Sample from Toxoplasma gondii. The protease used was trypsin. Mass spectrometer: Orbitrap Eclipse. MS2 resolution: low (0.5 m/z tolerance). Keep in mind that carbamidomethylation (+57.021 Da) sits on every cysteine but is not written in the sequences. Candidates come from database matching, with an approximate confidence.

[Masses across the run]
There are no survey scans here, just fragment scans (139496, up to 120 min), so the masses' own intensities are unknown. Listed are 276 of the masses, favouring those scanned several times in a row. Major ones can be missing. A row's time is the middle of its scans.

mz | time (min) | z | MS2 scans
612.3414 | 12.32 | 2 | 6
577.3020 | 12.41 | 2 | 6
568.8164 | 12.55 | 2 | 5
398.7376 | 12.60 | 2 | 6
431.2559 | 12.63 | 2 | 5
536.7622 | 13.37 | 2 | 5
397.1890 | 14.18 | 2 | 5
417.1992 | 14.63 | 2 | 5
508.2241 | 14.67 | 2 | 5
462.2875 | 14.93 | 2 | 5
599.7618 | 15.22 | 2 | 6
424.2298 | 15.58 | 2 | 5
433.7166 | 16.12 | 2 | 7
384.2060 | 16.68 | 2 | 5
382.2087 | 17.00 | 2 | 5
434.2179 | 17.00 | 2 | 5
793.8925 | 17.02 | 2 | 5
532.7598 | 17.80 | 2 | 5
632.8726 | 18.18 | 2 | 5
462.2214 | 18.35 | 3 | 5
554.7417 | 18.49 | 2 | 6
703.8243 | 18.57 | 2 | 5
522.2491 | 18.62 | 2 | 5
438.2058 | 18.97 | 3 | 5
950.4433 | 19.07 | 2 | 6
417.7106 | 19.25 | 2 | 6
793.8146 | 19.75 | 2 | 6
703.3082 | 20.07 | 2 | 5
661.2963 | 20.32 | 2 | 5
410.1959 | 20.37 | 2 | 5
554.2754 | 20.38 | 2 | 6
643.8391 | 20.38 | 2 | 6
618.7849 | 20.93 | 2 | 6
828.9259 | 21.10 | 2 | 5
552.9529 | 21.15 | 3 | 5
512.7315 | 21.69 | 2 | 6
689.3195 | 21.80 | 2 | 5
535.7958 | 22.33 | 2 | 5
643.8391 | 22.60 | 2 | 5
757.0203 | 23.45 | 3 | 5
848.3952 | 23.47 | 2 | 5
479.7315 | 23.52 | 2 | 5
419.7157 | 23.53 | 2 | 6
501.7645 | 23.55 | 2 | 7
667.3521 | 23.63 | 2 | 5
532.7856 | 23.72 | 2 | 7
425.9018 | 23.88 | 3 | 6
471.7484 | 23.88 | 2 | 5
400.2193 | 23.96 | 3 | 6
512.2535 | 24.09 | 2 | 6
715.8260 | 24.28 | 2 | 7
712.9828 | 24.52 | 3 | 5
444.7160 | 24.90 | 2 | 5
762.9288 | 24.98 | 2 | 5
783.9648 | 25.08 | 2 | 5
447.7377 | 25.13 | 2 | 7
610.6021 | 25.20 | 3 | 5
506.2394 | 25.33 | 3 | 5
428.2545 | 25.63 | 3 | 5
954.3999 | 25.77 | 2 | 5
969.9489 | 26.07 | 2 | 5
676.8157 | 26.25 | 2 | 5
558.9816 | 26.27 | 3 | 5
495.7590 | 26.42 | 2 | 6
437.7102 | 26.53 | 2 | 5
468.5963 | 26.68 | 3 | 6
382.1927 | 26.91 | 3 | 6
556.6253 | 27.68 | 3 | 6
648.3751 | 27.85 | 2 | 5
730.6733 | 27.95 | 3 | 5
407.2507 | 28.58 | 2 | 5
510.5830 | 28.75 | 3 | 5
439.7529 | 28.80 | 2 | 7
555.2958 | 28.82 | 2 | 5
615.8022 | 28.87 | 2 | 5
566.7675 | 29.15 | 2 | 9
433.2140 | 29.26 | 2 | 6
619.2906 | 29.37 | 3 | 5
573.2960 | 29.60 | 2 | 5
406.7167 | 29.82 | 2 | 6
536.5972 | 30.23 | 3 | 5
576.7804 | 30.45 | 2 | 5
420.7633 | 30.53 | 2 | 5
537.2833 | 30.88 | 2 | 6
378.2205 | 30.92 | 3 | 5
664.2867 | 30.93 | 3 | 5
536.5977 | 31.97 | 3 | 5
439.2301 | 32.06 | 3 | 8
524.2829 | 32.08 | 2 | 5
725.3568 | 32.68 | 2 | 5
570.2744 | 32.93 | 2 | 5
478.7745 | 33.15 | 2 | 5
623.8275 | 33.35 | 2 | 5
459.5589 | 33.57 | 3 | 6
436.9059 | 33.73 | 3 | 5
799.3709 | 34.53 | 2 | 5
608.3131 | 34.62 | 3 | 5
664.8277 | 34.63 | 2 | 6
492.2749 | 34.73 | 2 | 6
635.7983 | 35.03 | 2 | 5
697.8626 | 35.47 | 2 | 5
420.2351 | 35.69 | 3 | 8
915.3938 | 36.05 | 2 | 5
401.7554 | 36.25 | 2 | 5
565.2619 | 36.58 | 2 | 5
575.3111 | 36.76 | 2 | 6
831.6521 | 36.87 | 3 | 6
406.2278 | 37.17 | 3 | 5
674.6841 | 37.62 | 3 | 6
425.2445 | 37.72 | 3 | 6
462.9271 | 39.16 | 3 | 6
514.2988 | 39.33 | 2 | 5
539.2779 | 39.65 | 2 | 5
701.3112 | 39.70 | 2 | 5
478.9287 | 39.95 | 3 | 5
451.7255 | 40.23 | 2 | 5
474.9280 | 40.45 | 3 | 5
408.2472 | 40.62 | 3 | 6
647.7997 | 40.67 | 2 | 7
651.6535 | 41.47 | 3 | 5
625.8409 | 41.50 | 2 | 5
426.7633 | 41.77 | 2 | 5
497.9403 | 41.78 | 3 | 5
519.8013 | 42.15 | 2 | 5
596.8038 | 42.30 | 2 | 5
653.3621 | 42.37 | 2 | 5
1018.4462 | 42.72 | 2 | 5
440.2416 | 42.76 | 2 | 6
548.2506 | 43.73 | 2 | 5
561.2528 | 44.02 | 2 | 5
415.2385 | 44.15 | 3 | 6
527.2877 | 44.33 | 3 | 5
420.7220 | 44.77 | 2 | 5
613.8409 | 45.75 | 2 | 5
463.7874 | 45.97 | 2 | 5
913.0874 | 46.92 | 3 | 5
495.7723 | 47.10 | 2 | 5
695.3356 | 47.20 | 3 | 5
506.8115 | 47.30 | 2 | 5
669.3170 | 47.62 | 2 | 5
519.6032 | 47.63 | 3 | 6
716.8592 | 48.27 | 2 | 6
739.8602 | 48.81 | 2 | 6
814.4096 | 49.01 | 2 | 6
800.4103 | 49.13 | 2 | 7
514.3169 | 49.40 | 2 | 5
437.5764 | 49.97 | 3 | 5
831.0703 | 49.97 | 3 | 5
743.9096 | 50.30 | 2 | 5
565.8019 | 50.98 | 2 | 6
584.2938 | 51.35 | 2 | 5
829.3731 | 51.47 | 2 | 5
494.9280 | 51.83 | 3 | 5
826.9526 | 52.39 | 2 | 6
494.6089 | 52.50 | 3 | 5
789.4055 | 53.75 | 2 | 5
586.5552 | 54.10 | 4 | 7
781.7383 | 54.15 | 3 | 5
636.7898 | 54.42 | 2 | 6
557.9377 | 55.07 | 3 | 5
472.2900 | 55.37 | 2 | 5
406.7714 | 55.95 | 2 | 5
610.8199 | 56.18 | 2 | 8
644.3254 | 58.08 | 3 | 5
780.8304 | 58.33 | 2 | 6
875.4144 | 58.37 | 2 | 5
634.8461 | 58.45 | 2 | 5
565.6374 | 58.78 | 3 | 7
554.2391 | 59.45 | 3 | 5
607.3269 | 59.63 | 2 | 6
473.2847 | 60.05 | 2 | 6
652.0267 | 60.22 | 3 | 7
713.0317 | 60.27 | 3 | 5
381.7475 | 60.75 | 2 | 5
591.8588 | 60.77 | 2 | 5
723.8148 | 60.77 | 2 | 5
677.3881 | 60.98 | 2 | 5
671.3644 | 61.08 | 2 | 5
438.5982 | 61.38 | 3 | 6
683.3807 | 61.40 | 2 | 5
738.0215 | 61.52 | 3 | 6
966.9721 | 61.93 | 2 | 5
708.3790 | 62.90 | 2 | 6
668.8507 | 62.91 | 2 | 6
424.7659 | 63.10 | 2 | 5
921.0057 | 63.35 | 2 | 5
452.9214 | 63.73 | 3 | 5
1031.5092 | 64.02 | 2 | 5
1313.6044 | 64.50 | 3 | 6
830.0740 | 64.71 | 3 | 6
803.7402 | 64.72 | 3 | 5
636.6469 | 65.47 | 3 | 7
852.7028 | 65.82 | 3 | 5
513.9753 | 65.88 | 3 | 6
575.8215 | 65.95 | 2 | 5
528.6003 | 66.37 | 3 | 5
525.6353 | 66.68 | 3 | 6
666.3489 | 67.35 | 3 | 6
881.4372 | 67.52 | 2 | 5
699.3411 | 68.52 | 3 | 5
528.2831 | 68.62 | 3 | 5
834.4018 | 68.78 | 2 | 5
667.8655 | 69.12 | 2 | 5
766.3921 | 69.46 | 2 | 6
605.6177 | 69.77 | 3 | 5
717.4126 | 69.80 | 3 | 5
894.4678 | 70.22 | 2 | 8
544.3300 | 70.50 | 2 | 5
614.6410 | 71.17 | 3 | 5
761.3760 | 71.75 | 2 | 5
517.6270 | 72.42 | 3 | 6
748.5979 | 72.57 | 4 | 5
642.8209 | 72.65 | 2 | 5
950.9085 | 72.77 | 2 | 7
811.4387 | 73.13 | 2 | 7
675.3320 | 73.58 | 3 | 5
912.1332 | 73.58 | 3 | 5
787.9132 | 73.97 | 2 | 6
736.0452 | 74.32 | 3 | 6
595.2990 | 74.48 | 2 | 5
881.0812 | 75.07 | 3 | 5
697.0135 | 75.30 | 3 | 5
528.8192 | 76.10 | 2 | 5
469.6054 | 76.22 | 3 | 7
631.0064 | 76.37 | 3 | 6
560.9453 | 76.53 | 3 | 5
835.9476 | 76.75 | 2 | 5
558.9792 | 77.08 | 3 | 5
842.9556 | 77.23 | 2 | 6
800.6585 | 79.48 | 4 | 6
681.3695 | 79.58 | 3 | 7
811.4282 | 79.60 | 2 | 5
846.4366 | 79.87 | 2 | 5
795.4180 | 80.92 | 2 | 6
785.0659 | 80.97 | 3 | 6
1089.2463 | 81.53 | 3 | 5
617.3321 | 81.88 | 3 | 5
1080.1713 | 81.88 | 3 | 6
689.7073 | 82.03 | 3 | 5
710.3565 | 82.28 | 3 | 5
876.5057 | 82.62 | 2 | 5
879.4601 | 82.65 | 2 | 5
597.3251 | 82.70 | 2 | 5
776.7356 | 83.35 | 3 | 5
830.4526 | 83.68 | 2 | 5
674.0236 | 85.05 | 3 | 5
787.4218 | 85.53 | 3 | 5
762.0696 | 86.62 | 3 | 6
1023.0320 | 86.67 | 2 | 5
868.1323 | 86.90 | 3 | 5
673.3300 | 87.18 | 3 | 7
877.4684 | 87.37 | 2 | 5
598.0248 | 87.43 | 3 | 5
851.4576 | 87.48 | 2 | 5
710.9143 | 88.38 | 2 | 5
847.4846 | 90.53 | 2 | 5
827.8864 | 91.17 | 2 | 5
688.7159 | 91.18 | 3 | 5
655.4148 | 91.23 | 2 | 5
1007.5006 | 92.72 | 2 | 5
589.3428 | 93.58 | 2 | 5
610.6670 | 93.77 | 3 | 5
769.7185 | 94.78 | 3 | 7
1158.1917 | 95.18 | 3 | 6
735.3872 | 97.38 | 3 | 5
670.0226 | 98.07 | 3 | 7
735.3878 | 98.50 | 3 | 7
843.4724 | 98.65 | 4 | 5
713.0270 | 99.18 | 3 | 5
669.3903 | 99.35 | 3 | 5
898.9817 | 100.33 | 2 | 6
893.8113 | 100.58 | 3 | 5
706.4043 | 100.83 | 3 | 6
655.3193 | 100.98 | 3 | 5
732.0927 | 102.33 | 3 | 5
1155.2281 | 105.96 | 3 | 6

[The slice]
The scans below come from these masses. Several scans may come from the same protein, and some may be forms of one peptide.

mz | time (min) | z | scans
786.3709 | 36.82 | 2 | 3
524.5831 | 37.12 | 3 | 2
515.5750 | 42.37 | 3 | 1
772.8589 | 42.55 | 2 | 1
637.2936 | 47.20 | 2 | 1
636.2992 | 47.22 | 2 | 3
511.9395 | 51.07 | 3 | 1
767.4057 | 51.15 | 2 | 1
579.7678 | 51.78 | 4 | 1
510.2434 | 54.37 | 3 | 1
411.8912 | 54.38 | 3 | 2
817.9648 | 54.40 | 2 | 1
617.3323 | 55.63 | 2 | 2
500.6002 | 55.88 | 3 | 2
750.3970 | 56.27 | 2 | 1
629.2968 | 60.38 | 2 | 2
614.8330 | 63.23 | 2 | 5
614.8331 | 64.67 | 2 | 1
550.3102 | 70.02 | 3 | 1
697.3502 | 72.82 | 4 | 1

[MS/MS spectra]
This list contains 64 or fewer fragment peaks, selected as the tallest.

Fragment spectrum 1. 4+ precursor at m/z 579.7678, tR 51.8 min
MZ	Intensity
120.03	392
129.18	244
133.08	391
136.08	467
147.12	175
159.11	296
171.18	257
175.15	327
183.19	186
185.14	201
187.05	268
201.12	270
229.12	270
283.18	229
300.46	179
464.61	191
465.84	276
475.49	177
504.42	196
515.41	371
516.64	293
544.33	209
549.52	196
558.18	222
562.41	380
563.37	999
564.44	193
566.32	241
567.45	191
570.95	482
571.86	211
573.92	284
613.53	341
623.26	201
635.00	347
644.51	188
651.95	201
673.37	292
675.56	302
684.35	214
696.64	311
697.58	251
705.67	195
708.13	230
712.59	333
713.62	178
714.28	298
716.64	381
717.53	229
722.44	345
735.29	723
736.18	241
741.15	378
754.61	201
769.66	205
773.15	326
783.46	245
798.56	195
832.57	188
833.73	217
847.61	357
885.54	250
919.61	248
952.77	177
Peptide: IDADGDGKLSEADVM[+15.9949]AFM[+15.9949]KDR (prob. 99%)
Ion assignments: y1 175.15, y5 712.59, y6 783.46, y7++ 465.84, y8++ 515.41, y12++ 716.64, y13++ 773.15, y17+++ 635.00, y20+++ 735.29, b2 229.12, b9 885.54, b13++ 644.51, a2 201.12, immonium F 120.03, y5 13C 713.62

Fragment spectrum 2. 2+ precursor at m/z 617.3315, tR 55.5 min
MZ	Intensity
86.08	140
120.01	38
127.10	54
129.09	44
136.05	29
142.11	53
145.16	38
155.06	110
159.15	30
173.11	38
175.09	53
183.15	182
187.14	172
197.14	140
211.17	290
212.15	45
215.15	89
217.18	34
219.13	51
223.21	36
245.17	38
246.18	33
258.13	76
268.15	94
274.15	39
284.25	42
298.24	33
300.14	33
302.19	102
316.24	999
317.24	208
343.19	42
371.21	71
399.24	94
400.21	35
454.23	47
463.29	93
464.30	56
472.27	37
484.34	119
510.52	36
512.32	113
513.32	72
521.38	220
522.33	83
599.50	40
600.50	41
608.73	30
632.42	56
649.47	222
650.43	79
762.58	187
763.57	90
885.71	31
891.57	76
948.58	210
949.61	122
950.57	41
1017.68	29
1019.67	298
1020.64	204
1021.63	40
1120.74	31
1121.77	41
Peptide: LTAGELQGFAAR (prob. 99%)
Ion assignments: y1 175.09, y3 317.24, y4 464.30, y5 521.38, y6 649.47, y7 762.58, y8 891.57, y9 948.58, y10 1019.67, y10++ 510.52, y11 1120.74, b2 215.15, b4 343.19, b5 472.27, y6-NH3 632.42, y6-H2O++ 316.24, b2-H2O 197.14, b3-H2O 268.15, b5-H2O 454.23, a2 187.14, y5 13C 522.33, y6 13C 650.43, y7 13C 763.57, y9 13C 949.61, y10 13C 1020.64

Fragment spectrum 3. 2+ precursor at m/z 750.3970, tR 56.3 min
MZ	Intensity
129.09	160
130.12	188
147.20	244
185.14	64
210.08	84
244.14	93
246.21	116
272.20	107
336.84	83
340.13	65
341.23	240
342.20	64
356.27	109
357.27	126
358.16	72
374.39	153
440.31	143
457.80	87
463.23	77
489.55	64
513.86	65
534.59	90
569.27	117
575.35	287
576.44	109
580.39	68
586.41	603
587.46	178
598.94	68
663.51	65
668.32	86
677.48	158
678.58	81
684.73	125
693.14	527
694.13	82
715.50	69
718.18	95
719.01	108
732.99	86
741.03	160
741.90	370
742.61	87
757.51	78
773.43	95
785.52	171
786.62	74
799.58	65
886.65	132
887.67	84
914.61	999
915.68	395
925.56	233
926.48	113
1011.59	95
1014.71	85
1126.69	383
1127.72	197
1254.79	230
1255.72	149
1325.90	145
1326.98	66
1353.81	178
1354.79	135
Peptide: DRVGFPLEPDQVK (prob. 99%)
Ion assignments: y1 147.20, y2 246.21, y3 374.39, y4 489.55, y5 586.41, y6 715.50, y8 925.56, y8++ 463.23, y12++ 693.14, b2 272.20, b5 575.35, b6++ 336.84, b7 785.52, b8 914.61, b8++ 457.80, b9 1011.59, b10 1126.69, b11 1254.79, b12 1353.81, b12++ 677.48, y1-NH3 130.12, y3-H2O 356.27, y3-NH3 357.27, a2 244.14, a7 757.51, b5 13C 576.44, y5 13C 587.46, b7 13C 786.62, b8 13C 915.68, y8 13C 926.48, b10 13C 1127.72, b11 13C 1255.72, b12 13C 1354.79

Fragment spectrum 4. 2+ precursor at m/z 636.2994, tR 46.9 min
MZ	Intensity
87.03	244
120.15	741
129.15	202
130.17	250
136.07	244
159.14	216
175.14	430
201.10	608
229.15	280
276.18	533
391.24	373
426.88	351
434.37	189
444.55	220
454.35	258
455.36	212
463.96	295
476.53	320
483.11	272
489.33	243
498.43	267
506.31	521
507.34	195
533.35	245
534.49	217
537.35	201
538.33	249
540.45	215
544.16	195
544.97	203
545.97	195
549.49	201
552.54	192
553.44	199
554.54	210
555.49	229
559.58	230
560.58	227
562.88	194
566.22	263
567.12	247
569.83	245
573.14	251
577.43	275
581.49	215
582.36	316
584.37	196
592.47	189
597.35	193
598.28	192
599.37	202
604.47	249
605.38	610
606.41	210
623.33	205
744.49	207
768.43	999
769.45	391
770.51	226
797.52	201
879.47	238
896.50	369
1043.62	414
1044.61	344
Peptide: EVFQYVDTDR (prob. 99%)
Ion assignments: y1 175.14, y3 391.24, y4 506.31, y5 605.38, y6 768.43, y7 896.50, y8 1043.62, b2 229.15, y7-NH3 879.47, a2 201.10, immonium F 120.15, immonium Y 136.07, y4 13C 507.34, y5 13C 606.41, y6 13C 769.45, y8 13C 1044.61

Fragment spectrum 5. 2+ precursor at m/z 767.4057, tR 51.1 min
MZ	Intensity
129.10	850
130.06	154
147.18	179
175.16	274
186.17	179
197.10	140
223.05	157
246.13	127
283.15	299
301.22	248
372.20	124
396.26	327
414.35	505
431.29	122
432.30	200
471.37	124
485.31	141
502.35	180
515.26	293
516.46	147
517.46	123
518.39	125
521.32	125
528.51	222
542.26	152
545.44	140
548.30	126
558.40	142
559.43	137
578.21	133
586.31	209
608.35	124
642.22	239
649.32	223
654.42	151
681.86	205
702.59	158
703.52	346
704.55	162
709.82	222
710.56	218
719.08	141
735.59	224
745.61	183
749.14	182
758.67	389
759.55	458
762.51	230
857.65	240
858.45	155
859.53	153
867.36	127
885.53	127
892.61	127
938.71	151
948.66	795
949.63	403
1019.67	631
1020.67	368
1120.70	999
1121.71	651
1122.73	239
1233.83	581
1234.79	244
Against scan 2, the neutral mass is about 300.15 Da heavier. Recurring here: scan 2's y1, y5, y6, y7, y9, y10 and y11. Moved by the same mass: scan 2's b2 to 515.26 (b5 here).
Peptide: DGKLTAGELQGFAAR (prob. 99%)
Ion assignments: y1 175.16, y2 246.13, y5 521.32, y6 649.32, y7 762.51, y9 948.66, y10 1019.67, y11 1120.70, y12 1233.83, b3 301.22, b4 414.35, b5 515.26, b6 586.31, b9 885.53, b3-H2O 283.15, b4-H2O 396.26, a6 558.40, prec-H2O++ 758.67, y9 13C 949.63, y10 13C 1020.67, y11 13C 1121.71, y12 13C 1234.79

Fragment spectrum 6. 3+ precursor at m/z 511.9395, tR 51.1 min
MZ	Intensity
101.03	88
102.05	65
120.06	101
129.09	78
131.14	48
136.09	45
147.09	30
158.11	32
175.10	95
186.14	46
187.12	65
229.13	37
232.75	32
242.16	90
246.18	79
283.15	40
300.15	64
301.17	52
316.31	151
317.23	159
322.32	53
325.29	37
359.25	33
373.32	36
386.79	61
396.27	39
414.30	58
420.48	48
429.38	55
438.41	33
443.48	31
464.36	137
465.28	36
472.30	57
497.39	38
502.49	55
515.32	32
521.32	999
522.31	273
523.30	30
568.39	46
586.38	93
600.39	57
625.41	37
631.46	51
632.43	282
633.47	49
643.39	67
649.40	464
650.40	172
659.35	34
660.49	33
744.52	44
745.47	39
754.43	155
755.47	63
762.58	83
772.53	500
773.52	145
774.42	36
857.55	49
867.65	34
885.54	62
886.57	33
The same neutral mass as scan 5, in a different charge state and at about the same time. Recurring here: scan 5's b5, b6, b9, y1, y2, y5, y6 and y7.
Peptide: DGKLTAGELQGFAAR (prob. 99%)
Ion assignments: y1 175.10, y2 246.18, y3 317.23, y4 464.36, y5 521.32, y6 649.40, y7 762.58, b4 414.30, b5 515.32, b6 586.38, b7 643.39, b7++ 322.32, b8 772.53, b8++ 386.79, b9 885.54, b9++ 443.48, y1-NH3 158.11, y2-NH3 229.13, y6-NH3 632.43, b3-H2O 283.15, b4-H2O 396.27, b6-H2O 568.39, b7-H2O 625.41, b8-H2O 754.43, immonium F 120.06, y4 13C 465.28, y5 13C 522.31, y6-NH3 13C 633.47, y6 13C 650.40, b8-H2O 13C 755.47, b8 13C 773.52, b9 13C 886.57

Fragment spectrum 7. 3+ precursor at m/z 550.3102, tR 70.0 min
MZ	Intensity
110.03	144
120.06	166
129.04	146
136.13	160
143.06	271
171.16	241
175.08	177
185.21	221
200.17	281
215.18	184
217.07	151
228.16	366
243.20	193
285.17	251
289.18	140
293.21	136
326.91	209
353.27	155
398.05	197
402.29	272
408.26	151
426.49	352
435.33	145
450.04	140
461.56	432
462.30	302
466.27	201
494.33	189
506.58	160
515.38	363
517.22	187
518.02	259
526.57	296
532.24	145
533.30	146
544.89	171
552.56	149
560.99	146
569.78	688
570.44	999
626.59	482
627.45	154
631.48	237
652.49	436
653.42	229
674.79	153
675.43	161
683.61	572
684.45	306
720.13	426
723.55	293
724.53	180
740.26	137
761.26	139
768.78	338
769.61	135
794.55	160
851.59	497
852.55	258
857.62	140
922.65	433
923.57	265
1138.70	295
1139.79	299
Peptide: LGLNLSEAGAAHLLNR (prob. 99%)
Ion assignments: y1 175.08, y2 289.18, y3 402.29, y4 515.38, y5 652.49, y5++ 326.91, y6 723.55, y7 794.55, y7++ 398.05, y8 851.59, y8++ 426.49, y9 922.65, y9++ 461.56, y10++ 526.57, y11 1138.70, y11++ 569.78, y12++ 626.59, y13++ 683.61, y14++ 740.26, y15++ 768.78, b2 171.16, y11-H2O++ 560.99, immonium H 110.03, y5 13C 653.42, y6 13C 724.53, y8 13C 852.55, y9 13C 923.57

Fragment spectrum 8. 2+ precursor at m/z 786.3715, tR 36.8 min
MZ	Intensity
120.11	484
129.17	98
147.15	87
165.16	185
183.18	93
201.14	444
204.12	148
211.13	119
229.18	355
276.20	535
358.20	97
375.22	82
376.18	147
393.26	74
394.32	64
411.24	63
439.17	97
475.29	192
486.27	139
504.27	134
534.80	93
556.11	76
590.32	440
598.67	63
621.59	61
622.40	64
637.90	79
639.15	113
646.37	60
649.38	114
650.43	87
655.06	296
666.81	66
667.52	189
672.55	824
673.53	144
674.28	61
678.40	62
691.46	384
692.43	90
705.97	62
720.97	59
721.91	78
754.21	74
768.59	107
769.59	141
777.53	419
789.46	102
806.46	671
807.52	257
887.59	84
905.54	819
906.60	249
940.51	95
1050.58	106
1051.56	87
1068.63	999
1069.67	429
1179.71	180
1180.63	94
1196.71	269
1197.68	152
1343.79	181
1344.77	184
Against scan 4, the neutral mass is about 300.14 Da heavier. Shared peaks include that scan's b2. Moved by the same mass: that scan's y1 to 475.29 (y4 here), y3 to 691.46 (y6 here), y4 to 806.46 (y7 here), y5 to 905.54 (y8 here), y6 to 1068.63 (y9 here).
Peptide: EVFQYVDTDRDGK (prob. 99%)
Ion assignments: y1 147.15, y2 204.12, y4 475.29, y5 590.32, y6 691.46, y7 806.46, y8 905.54, y9 1068.63, y9++ 534.80, y10 1196.71, y11 1343.79, y11++ 672.55, y12++ 721.91, b2 229.18, b3 376.18, b4 504.27, b5 667.52, y1-H2O 129.17, y7-NH3 789.46, y8-H2O 887.59, y9-H2O 1050.58, y10-NH3 1179.71, b2-H2O 211.13, b3-H2O 358.20, b4-H2O 486.27, b5-H2O 649.38, a2 201.14, prec-H2O++ 777.53, immonium F 120.11, y6 13C 692.43, y7 13C 807.52, y8 13C 906.60, y9-H2O 13C 1051.56, y9 13C 1069.67, y10-NH3 13C 1180.63, y10 13C 1197.68, y11 13C 1344.77

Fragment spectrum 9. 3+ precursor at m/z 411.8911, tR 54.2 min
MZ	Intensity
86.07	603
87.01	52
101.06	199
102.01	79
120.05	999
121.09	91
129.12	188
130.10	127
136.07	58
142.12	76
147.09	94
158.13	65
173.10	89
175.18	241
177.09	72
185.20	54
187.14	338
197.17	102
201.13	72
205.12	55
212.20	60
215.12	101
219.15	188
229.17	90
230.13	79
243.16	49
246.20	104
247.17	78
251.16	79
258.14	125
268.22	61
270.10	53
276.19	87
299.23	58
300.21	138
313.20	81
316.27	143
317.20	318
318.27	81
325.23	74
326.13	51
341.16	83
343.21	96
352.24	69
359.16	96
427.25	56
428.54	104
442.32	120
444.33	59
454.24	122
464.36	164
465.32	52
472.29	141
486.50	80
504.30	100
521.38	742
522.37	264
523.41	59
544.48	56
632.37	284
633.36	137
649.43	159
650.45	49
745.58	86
The same neutral mass as scan 2, in a different charge state. The peaks in common include that scan's b2, b4, b5, y1, y3, y4, y5 and y6.
Peptide: LTAGELQGFAAR (prob. 99%)
Ion assignments: y1 175.18, y2 246.20, y3 317.20, y4 464.36, y5 521.38, y6 649.43, b2 215.12, b4 343.21, b5 472.29, y1-NH3 158.13, y2-NH3 229.17, y3-H2O 299.23, y3-NH3 300.21, y5-NH3 504.30, y6-NH3 632.37, b2-H2O 197.17, b3-H2O 268.22, b5-H2O 454.24, a2 187.14, a3 258.14, a5 444.33, immonium L/I 86.07, immonium F 120.05, y4 13C 465.32, y5 13C 522.37, y6-NH3 13C 633.36, y6 13C 650.45

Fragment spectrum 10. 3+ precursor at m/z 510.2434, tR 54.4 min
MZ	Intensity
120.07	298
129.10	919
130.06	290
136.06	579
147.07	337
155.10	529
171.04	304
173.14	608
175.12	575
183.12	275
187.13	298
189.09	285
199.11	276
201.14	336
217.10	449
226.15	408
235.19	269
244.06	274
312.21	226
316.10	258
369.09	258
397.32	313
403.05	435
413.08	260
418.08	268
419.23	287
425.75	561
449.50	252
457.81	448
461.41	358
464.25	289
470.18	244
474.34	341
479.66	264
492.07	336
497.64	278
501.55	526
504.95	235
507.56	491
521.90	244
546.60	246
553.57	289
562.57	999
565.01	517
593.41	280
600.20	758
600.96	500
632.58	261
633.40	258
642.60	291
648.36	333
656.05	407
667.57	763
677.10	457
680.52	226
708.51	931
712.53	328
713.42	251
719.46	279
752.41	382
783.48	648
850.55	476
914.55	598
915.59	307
Relative to scan 1, this peptide measures about 787.33 Da lighter. Shared peaks include that scan's y1, y5 and y6.
Peptide: LSEADVMAFM[+15.9949]KDR (prob. 99%)
Ion assignments: y1 175.12, y3 418.08, y5 712.53, y6 783.48, y7 914.55, y7++ 457.81, y8++ 507.56, y9++ 565.01, y10++ 600.20, y12++ 708.51, b2 201.14, b2-H2O 183.12, b3-H2O 312.21, a2 173.14, immonium F 120.07, y7 13C 915.59

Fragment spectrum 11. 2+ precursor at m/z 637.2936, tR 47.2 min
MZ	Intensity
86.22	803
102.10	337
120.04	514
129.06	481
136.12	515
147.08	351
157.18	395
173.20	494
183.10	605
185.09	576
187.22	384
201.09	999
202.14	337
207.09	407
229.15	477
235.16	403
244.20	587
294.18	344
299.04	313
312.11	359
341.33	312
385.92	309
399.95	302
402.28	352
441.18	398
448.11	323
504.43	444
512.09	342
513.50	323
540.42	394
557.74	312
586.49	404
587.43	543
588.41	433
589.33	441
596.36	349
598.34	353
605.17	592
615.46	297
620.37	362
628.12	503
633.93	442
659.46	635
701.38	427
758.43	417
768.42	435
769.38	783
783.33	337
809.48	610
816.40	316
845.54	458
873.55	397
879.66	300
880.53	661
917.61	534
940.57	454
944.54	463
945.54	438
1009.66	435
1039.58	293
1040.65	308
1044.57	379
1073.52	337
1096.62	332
Peptide: LSEADVM[+15.9949]AFM[+15.9949]K (prob. 99%)
Ion assignments: y1 147.08, y2 294.18, y3 441.18, y5 659.46, y6 758.43, y7 873.55, y8 944.54, y9 1073.52, b2 201.09, b6 615.46, a2 173.20, immonium F 120.04

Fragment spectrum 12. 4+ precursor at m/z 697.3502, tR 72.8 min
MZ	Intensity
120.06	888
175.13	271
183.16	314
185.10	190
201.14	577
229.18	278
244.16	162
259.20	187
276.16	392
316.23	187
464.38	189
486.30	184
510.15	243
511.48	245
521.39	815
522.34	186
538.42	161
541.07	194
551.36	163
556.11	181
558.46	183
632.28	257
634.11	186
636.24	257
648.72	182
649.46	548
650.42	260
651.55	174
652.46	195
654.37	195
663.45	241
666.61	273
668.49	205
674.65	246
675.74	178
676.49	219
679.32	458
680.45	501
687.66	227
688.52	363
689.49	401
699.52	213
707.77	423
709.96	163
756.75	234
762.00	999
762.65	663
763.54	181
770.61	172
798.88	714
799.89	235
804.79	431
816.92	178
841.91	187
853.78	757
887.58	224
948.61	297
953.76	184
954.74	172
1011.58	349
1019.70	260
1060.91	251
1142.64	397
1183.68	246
Compared with scan 5, this peptide measures about 1252.57 Da heavier. The peaks in common include scan 5's y1, y5, y6, y7, y9 and y10.
Peptide: EVFQYVDTDRDGKLTAGELQGFAAR (prob. 99%)
Ion assignments: y1 175.13, y4 464.38, y5 521.39, y6 649.46, y7 762.65, y9 948.61, y10 1019.70, y14++ 709.96, y18++ 953.76, y18+++ 636.24, y19+++ 674.65, y20+++ 707.77, y21+++ 762.00, y22+++ 804.79, y23+++ 853.78, b2 229.18, b4-H2O 486.30, a2 201.14, y20++ or b19-H2O++ 1060.91, immonium F 120.06, y5 13C 522.34, y7 13C 763.54

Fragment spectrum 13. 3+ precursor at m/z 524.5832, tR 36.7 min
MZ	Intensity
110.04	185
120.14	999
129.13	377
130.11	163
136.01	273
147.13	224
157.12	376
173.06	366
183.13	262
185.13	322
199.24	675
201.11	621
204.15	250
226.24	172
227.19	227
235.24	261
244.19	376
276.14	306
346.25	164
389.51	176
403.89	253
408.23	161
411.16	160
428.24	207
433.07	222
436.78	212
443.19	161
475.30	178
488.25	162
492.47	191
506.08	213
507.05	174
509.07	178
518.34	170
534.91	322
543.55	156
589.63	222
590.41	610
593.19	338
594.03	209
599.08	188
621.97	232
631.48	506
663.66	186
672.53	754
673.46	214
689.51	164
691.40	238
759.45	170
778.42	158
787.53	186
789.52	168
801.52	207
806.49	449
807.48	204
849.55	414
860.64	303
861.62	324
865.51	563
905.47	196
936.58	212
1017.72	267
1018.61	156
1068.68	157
The same neutral mass as scan 8, in a different charge state and at about the same time. Shared peaks include that scan's y4, y5, y6, y7, y8, y9, y9++ and y11++.
Peptide: EVFQYVDTDRDGK (prob. 99%)
Ion assignments: y1 147.13, y2 204.15, y4 475.30, y5 590.41, y6 691.40, y6++ 346.25, y7 806.49, y7++ 403.89, y8 905.47, y9 1068.68, y9++ 534.91, y10++ 599.08, y11++ 672.53, y1-H2O 129.13, a2 201.11, immonium F 120.14, immonium Y 136.01, y7 13C 807.48

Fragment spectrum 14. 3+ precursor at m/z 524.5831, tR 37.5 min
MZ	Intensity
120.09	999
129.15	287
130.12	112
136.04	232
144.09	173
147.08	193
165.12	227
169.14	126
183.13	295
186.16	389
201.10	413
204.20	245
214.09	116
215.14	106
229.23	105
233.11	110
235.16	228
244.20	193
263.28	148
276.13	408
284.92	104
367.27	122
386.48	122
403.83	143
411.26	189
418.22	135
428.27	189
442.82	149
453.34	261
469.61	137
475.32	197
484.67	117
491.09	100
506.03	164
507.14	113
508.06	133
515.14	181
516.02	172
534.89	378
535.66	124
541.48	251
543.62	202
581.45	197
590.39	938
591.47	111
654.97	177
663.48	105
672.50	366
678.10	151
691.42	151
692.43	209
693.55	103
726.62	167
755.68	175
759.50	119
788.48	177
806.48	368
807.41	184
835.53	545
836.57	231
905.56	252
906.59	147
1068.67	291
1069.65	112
Same precursor as scan 13. Shared peaks include scan 13's y5, y6, y7, y7++, y8, y9, y9++ and y11++.
Peptide: EVFQYVDTDRDGK (prob. 99%)
Ion assignments: y1 147.08, y2 204.20, y4 475.32, y5 590.39, y6 691.42, y7 806.48, y7++ 403.83, y8 905.56, y8++ 453.34, y9 1068.67, y9++ 534.89, y11++ 672.50, b2 229.23, y1-H2O 129.15, y2-H2O 186.16, y7-H2O 788.48, a2 201.10, immonium F 120.09, immonium Y 136.04, y5 13C 591.47, y7 13C 807.41, y8 13C 906.59, y9 13C 1069.65

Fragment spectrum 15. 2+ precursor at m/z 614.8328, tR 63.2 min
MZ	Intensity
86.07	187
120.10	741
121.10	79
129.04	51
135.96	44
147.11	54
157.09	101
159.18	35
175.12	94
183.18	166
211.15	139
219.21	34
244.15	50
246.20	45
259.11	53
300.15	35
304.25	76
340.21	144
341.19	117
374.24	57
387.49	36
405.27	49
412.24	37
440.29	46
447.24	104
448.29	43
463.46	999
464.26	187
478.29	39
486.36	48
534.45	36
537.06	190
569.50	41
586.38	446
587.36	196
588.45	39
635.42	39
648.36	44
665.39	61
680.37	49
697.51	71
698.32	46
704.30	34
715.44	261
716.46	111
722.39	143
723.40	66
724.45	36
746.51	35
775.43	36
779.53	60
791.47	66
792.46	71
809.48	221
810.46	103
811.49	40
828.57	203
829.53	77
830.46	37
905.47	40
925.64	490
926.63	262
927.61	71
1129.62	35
Against scan 3, the neutral mass is about 271.13 Da lighter. Recurring here: that scan's y1, y2, y3, y5, y6, y8 and y8++. Shifted by that mass: that scan's b5 to 304.25 (b3 here).
Peptide: VGFPLEPDQVK (prob. 99%)
Ion assignments: y1 147.11, y2 246.20, y3 374.24, y5 586.38, y6 715.44, y7 828.57, y8 925.64, y8++ 463.46, y9++ 537.06, y10 1129.62, b2 157.09, b3 304.25, y6-H2O 697.51, b7-H2O 722.39, a5 486.36, immonium L/I 86.07, immonium F 120.10, y5 13C 587.36, y6 13C 716.46, b7-H2O 13C 723.40, y7 13C 829.53, y8 13C 926.63

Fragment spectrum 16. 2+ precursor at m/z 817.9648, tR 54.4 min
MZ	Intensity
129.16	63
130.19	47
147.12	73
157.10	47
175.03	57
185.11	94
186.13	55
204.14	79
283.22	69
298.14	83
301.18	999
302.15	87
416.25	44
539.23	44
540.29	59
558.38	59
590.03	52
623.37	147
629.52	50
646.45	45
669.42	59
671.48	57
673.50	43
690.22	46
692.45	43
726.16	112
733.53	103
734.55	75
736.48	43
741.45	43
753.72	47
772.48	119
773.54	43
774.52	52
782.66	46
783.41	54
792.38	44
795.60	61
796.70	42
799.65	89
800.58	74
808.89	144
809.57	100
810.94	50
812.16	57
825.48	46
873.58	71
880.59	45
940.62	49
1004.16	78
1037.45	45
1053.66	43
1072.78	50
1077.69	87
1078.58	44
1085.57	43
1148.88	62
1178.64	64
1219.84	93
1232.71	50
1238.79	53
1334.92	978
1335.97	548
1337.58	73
Peptide: ALLVELRGPGAAADPGK (prob. 99%)
Ion assignments: y1 147.12, y2 204.14, y3 301.18, y4 416.25, y6 558.38, y9 783.41, y13 1238.79, y15++ 726.16, b2 185.11, b3 298.14, b7 795.60, b11 1077.69, b13 1219.84, b14 1334.92, y1-H2O 129.16, y3-H2O 283.22, y6-H2O 540.29, a2 157.10, prec-H2O++ 808.89, b11 13C 1078.58, b14 13C 1335.97

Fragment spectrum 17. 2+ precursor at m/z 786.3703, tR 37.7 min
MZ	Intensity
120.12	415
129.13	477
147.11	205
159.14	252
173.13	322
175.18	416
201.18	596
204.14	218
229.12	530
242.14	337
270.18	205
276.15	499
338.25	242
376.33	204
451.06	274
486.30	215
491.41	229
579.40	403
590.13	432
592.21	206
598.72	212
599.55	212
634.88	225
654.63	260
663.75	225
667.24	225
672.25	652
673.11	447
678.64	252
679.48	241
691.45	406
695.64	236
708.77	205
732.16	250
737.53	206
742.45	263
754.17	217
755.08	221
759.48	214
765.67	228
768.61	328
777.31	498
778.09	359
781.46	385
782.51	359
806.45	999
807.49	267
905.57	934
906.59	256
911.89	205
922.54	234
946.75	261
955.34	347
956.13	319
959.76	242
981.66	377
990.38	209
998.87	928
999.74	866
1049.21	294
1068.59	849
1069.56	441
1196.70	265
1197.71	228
The same neutral mass as scan 14, in a different charge state and at about the same time. Shared peaks include that scan's b2, y1, y2, y6, y7, y8 and y9.
Peptide: EVFQYVDTDRDGK (prob. 99%)
Ion assignments: y1 147.11, y2 204.14, y6 691.45, y7 806.45, y8 905.57, y9 1068.59, y10 1196.70, b2 229.12, b3 376.33, b5 667.24, y1-H2O 129.13, b4-H2O 486.30, a2 201.18, prec-H2O++ 777.31, immonium F 120.12, y7 13C 807.49, y8 13C 906.59, y9 13C 1069.56, y10 13C 1197.71

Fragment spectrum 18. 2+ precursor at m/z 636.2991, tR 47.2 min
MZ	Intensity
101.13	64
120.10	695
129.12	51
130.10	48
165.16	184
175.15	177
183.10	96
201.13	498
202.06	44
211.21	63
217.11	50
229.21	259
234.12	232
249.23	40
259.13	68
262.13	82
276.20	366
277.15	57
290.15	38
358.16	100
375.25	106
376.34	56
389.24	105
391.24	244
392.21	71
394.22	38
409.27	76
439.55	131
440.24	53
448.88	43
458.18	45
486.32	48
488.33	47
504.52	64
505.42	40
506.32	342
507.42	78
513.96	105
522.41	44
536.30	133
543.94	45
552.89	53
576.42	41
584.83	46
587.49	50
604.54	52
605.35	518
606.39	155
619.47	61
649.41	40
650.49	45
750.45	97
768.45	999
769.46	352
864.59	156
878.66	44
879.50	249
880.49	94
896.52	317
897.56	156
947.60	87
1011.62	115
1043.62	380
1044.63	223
Same precursor as scan 4 and at about the same time. Shared peaks include that scan's b2, y1, y3, y4, y5, y6, y7 and y8.
Peptide: EVFQYVDTDR (prob. 98%)
Ion assignments: y1 175.15, y2 290.15, y3 391.24, y4 506.32, y5 605.35, y6 768.45, y7 896.52, y7++ 448.88, y8 1043.62, y8++ 522.41, b2 229.21, y4-H2O 488.33, y5-H2O 587.49, y6-H2O 750.45, y7-NH3 879.50, b2-H2O 211.21, b3-H2O 358.16, b4-H2O 486.32, b5-H2O 649.41, b5-NH3 650.49, a2 201.13, immonium F 120.10, y3 13C 392.21, y4 13C 507.42, y5 13C 606.39, y6 13C 769.46, y7-NH3 13C 880.49, y7 13C 897.56, y8 13C 1044.63

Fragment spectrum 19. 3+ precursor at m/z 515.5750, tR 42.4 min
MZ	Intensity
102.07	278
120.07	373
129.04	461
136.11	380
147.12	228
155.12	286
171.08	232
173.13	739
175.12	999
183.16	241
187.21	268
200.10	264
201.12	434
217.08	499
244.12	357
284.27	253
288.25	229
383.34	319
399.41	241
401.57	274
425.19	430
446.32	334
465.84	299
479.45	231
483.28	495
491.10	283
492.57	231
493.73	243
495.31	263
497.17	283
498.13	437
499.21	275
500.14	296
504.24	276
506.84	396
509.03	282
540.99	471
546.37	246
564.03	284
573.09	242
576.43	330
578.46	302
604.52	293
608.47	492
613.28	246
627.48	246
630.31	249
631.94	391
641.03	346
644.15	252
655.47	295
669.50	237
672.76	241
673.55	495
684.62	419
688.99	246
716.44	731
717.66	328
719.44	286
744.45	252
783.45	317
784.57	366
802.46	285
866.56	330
Relative to scan 10, this peptide measures about 15.99 Da heavier. The peaks in common include scan 10's b2, y1 and y6. Shifted by that mass, divided by the ion's charge: scan 10's y7++ to 465.84, y9++ to 573.09, y10++ to 608.47, y12++ to 716.44.
Peptide: LSEADVM[+15.9949]AFM[+15.9949]KDR (prob. 99%)
Ion assignments: y1 175.12, y6 783.45, y7++ 465.84, y9++ 573.09, y10++ 608.47, y11++ 672.76, y12++ 716.44, b2 201.12, b9++ 491.10, b2-H2O 183.16, a2 173.13, immonium F 120.07

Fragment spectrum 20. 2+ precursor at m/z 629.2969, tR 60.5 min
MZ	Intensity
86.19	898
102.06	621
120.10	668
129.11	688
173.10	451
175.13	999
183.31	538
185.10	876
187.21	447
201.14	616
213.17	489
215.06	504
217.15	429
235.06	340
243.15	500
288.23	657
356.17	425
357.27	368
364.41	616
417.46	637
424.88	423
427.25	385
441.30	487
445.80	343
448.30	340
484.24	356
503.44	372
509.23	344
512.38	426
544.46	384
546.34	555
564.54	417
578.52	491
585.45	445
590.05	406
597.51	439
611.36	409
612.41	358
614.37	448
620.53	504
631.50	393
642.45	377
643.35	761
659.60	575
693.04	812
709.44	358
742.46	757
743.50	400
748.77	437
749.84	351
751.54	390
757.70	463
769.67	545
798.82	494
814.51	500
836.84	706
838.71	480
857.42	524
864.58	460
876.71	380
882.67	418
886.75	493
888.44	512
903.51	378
Relative to scan 11, this peptide measures about 15.99 Da lighter. The peaks in common include that scan's b2 and y3. Shifted by that mass: scan 11's y5 to 643.35, y6 to 742.46, y7 to 857.42.
Peptide: LSEADVMAFM[+15.9949]K (prob. 98%)
Ion assignments: y3 441.30, y4 512.38, y5 643.35, y6 742.46, y7 857.42, b2 201.14, a2 173.10, prec-H2O++ 620.53, immonium F 120.10, y6 13C 743.50

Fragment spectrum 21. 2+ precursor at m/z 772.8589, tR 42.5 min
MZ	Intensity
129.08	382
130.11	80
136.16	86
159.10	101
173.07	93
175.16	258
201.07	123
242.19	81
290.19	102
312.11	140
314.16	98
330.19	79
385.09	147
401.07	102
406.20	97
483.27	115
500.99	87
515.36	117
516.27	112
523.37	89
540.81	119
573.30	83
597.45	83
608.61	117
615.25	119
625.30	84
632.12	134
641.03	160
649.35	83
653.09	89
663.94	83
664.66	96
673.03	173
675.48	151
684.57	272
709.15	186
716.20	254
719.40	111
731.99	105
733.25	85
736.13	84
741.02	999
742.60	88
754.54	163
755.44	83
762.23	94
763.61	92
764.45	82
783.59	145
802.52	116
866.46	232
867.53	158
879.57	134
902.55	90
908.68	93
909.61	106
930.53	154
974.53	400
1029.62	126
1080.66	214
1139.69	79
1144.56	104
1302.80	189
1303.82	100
The same neutral mass as scan 19, at another charge and at about the same time. Recurring here: scan 19's b2, y1, y6, y10++ and y11++.
Peptide: LSEADVM[+15.9949]AFM[+15.9949]KDR (prob. 99%)
Ion assignments: y1 175.16, y2 290.19, y6 783.59, y7 930.53, y8 1029.62, y8++ 515.36, y9 1144.56, y10++ 608.61, y11++ 673.03, b2 201.07, b3 330.19, b4 401.07, b6 615.25, b7 762.23, b3-H2O 312.11, b6-H2O 597.45, a2 173.07

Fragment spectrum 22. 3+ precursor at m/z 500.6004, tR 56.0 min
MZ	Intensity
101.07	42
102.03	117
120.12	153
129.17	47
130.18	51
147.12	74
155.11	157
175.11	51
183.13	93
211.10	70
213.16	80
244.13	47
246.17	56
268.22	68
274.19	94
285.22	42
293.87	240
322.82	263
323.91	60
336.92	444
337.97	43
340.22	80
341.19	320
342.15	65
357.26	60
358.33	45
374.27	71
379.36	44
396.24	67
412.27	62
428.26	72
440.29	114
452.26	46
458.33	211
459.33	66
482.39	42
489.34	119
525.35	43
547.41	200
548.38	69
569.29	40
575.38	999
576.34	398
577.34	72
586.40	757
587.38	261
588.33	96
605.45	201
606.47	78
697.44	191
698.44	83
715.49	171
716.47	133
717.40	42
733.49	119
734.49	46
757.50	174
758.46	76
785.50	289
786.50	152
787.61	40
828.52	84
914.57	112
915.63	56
Same neutral mass as scan 3, at another charge and at about the same time. Shared peaks include scan 3's b7, b8, y1, y2, y3, y4, y5 and y6.
Peptide: DRVGFPLEPDQVK (prob. 99%)
Ion assignments: y1 147.12, y2 246.17, y3 374.27, y4 489.34, y5 586.40, y5++ 293.87, y6 715.49, y7 828.52, b4 428.26, b5 575.38, b6++ 336.92, b7 785.50, b8 914.57, y1-H2O 129.17, y1-NH3 130.18, y3-NH3 357.26, y6-H2O 697.44, a2 244.13, a5 547.41, immonium F 120.12, b5 13C 576.34, y5 13C 587.38, y6-H2O 13C 698.44, b7 13C 786.50, b8 13C 915.63

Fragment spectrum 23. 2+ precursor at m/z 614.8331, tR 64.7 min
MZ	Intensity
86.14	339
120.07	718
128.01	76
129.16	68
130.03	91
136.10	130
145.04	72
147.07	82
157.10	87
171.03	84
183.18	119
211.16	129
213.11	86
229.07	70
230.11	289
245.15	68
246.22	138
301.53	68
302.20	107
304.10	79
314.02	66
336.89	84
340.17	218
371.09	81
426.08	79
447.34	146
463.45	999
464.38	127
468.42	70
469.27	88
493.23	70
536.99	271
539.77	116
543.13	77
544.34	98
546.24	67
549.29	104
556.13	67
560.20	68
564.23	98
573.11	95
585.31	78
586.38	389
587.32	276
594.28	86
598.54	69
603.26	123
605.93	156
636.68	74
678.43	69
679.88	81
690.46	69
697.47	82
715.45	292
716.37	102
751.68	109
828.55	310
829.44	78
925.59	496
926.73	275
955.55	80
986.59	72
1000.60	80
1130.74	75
Same precursor as scan 15. Recurring here: that scan's y1, y2, y5, y6, y7, y8, y8++ and y9++.
Peptide: VGFPLEPDQVK (prob. 99%)
Ion assignments: y1 147.07, y2 246.22, y5 586.38, y6 715.45, y7 828.55, y8 925.59, y8++ 463.45, y9++ 536.99, b2 157.10, b3 304.10, y6-H2O 697.47, a9 955.55, prec-H2O++ 605.93, immonium L/I 86.14, immonium F 120.07, y6 13C 716.37, y7 13C 829.44, y8 13C 926.73

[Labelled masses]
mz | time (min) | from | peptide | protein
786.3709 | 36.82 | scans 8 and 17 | EVFQYVDTDRDGK | CAM1
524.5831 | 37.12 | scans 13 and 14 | EVFQYVDTDRDGK | CAM1
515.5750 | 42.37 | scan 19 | LSEADVM[+15.9949]AFM[+15.9949]KDR | CAM1
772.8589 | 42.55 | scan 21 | LSEADVM[+15.9949]AFM[+15.9949]KDR | CAM1
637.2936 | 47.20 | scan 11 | LSEADVM[+15.9949]AFM[+15.9949]K | CAM1
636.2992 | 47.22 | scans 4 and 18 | EVFQYVDTDR | CAM1
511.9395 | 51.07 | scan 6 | DGKLTAGELQGFAAR | CAM1
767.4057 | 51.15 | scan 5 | DGKLTAGELQGFAAR | CAM1
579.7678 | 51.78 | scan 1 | IDADGDGKLSEADVM[+15.9949]AFM[+15.9949]KDR | CAM1
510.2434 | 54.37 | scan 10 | LSEADVMAFM[+15.9949]KDR | CAM1
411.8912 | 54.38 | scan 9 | LTAGELQGFAAR | CAM1
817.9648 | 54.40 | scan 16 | ALLVELRGPGAAADPGK | CAM1
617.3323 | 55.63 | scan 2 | LTAGELQGFAAR | CAM1
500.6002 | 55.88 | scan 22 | DRVGFPLEPDQVK | CAM1
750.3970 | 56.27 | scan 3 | DRVGFPLEPDQVK | CAM1
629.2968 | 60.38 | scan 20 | LSEADVMAFM[+15.9949]K | CAM1
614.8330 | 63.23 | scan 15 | VGFPLEPDQVK | CAM1
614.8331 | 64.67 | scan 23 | VGFPLEPDQVK | CAM1
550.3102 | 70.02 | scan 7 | LGLNLSEAGAAHLLNR | CAM1
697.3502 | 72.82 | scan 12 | EVFQYVDTDRDGKLTAGELQGFAAR | CAM1

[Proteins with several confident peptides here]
- Scans 1, 2, 3, 4, 5, 6, 7, 8, 9, 10, 11, 12, 13, 14, 15, 16, 17, 18, 19, 20, 21, 22 and 23: 12 peptides of Calmodulin (CAM1, A0A125YXA6). These scans cover residues 37-85 and 114-154 of its 179 residues.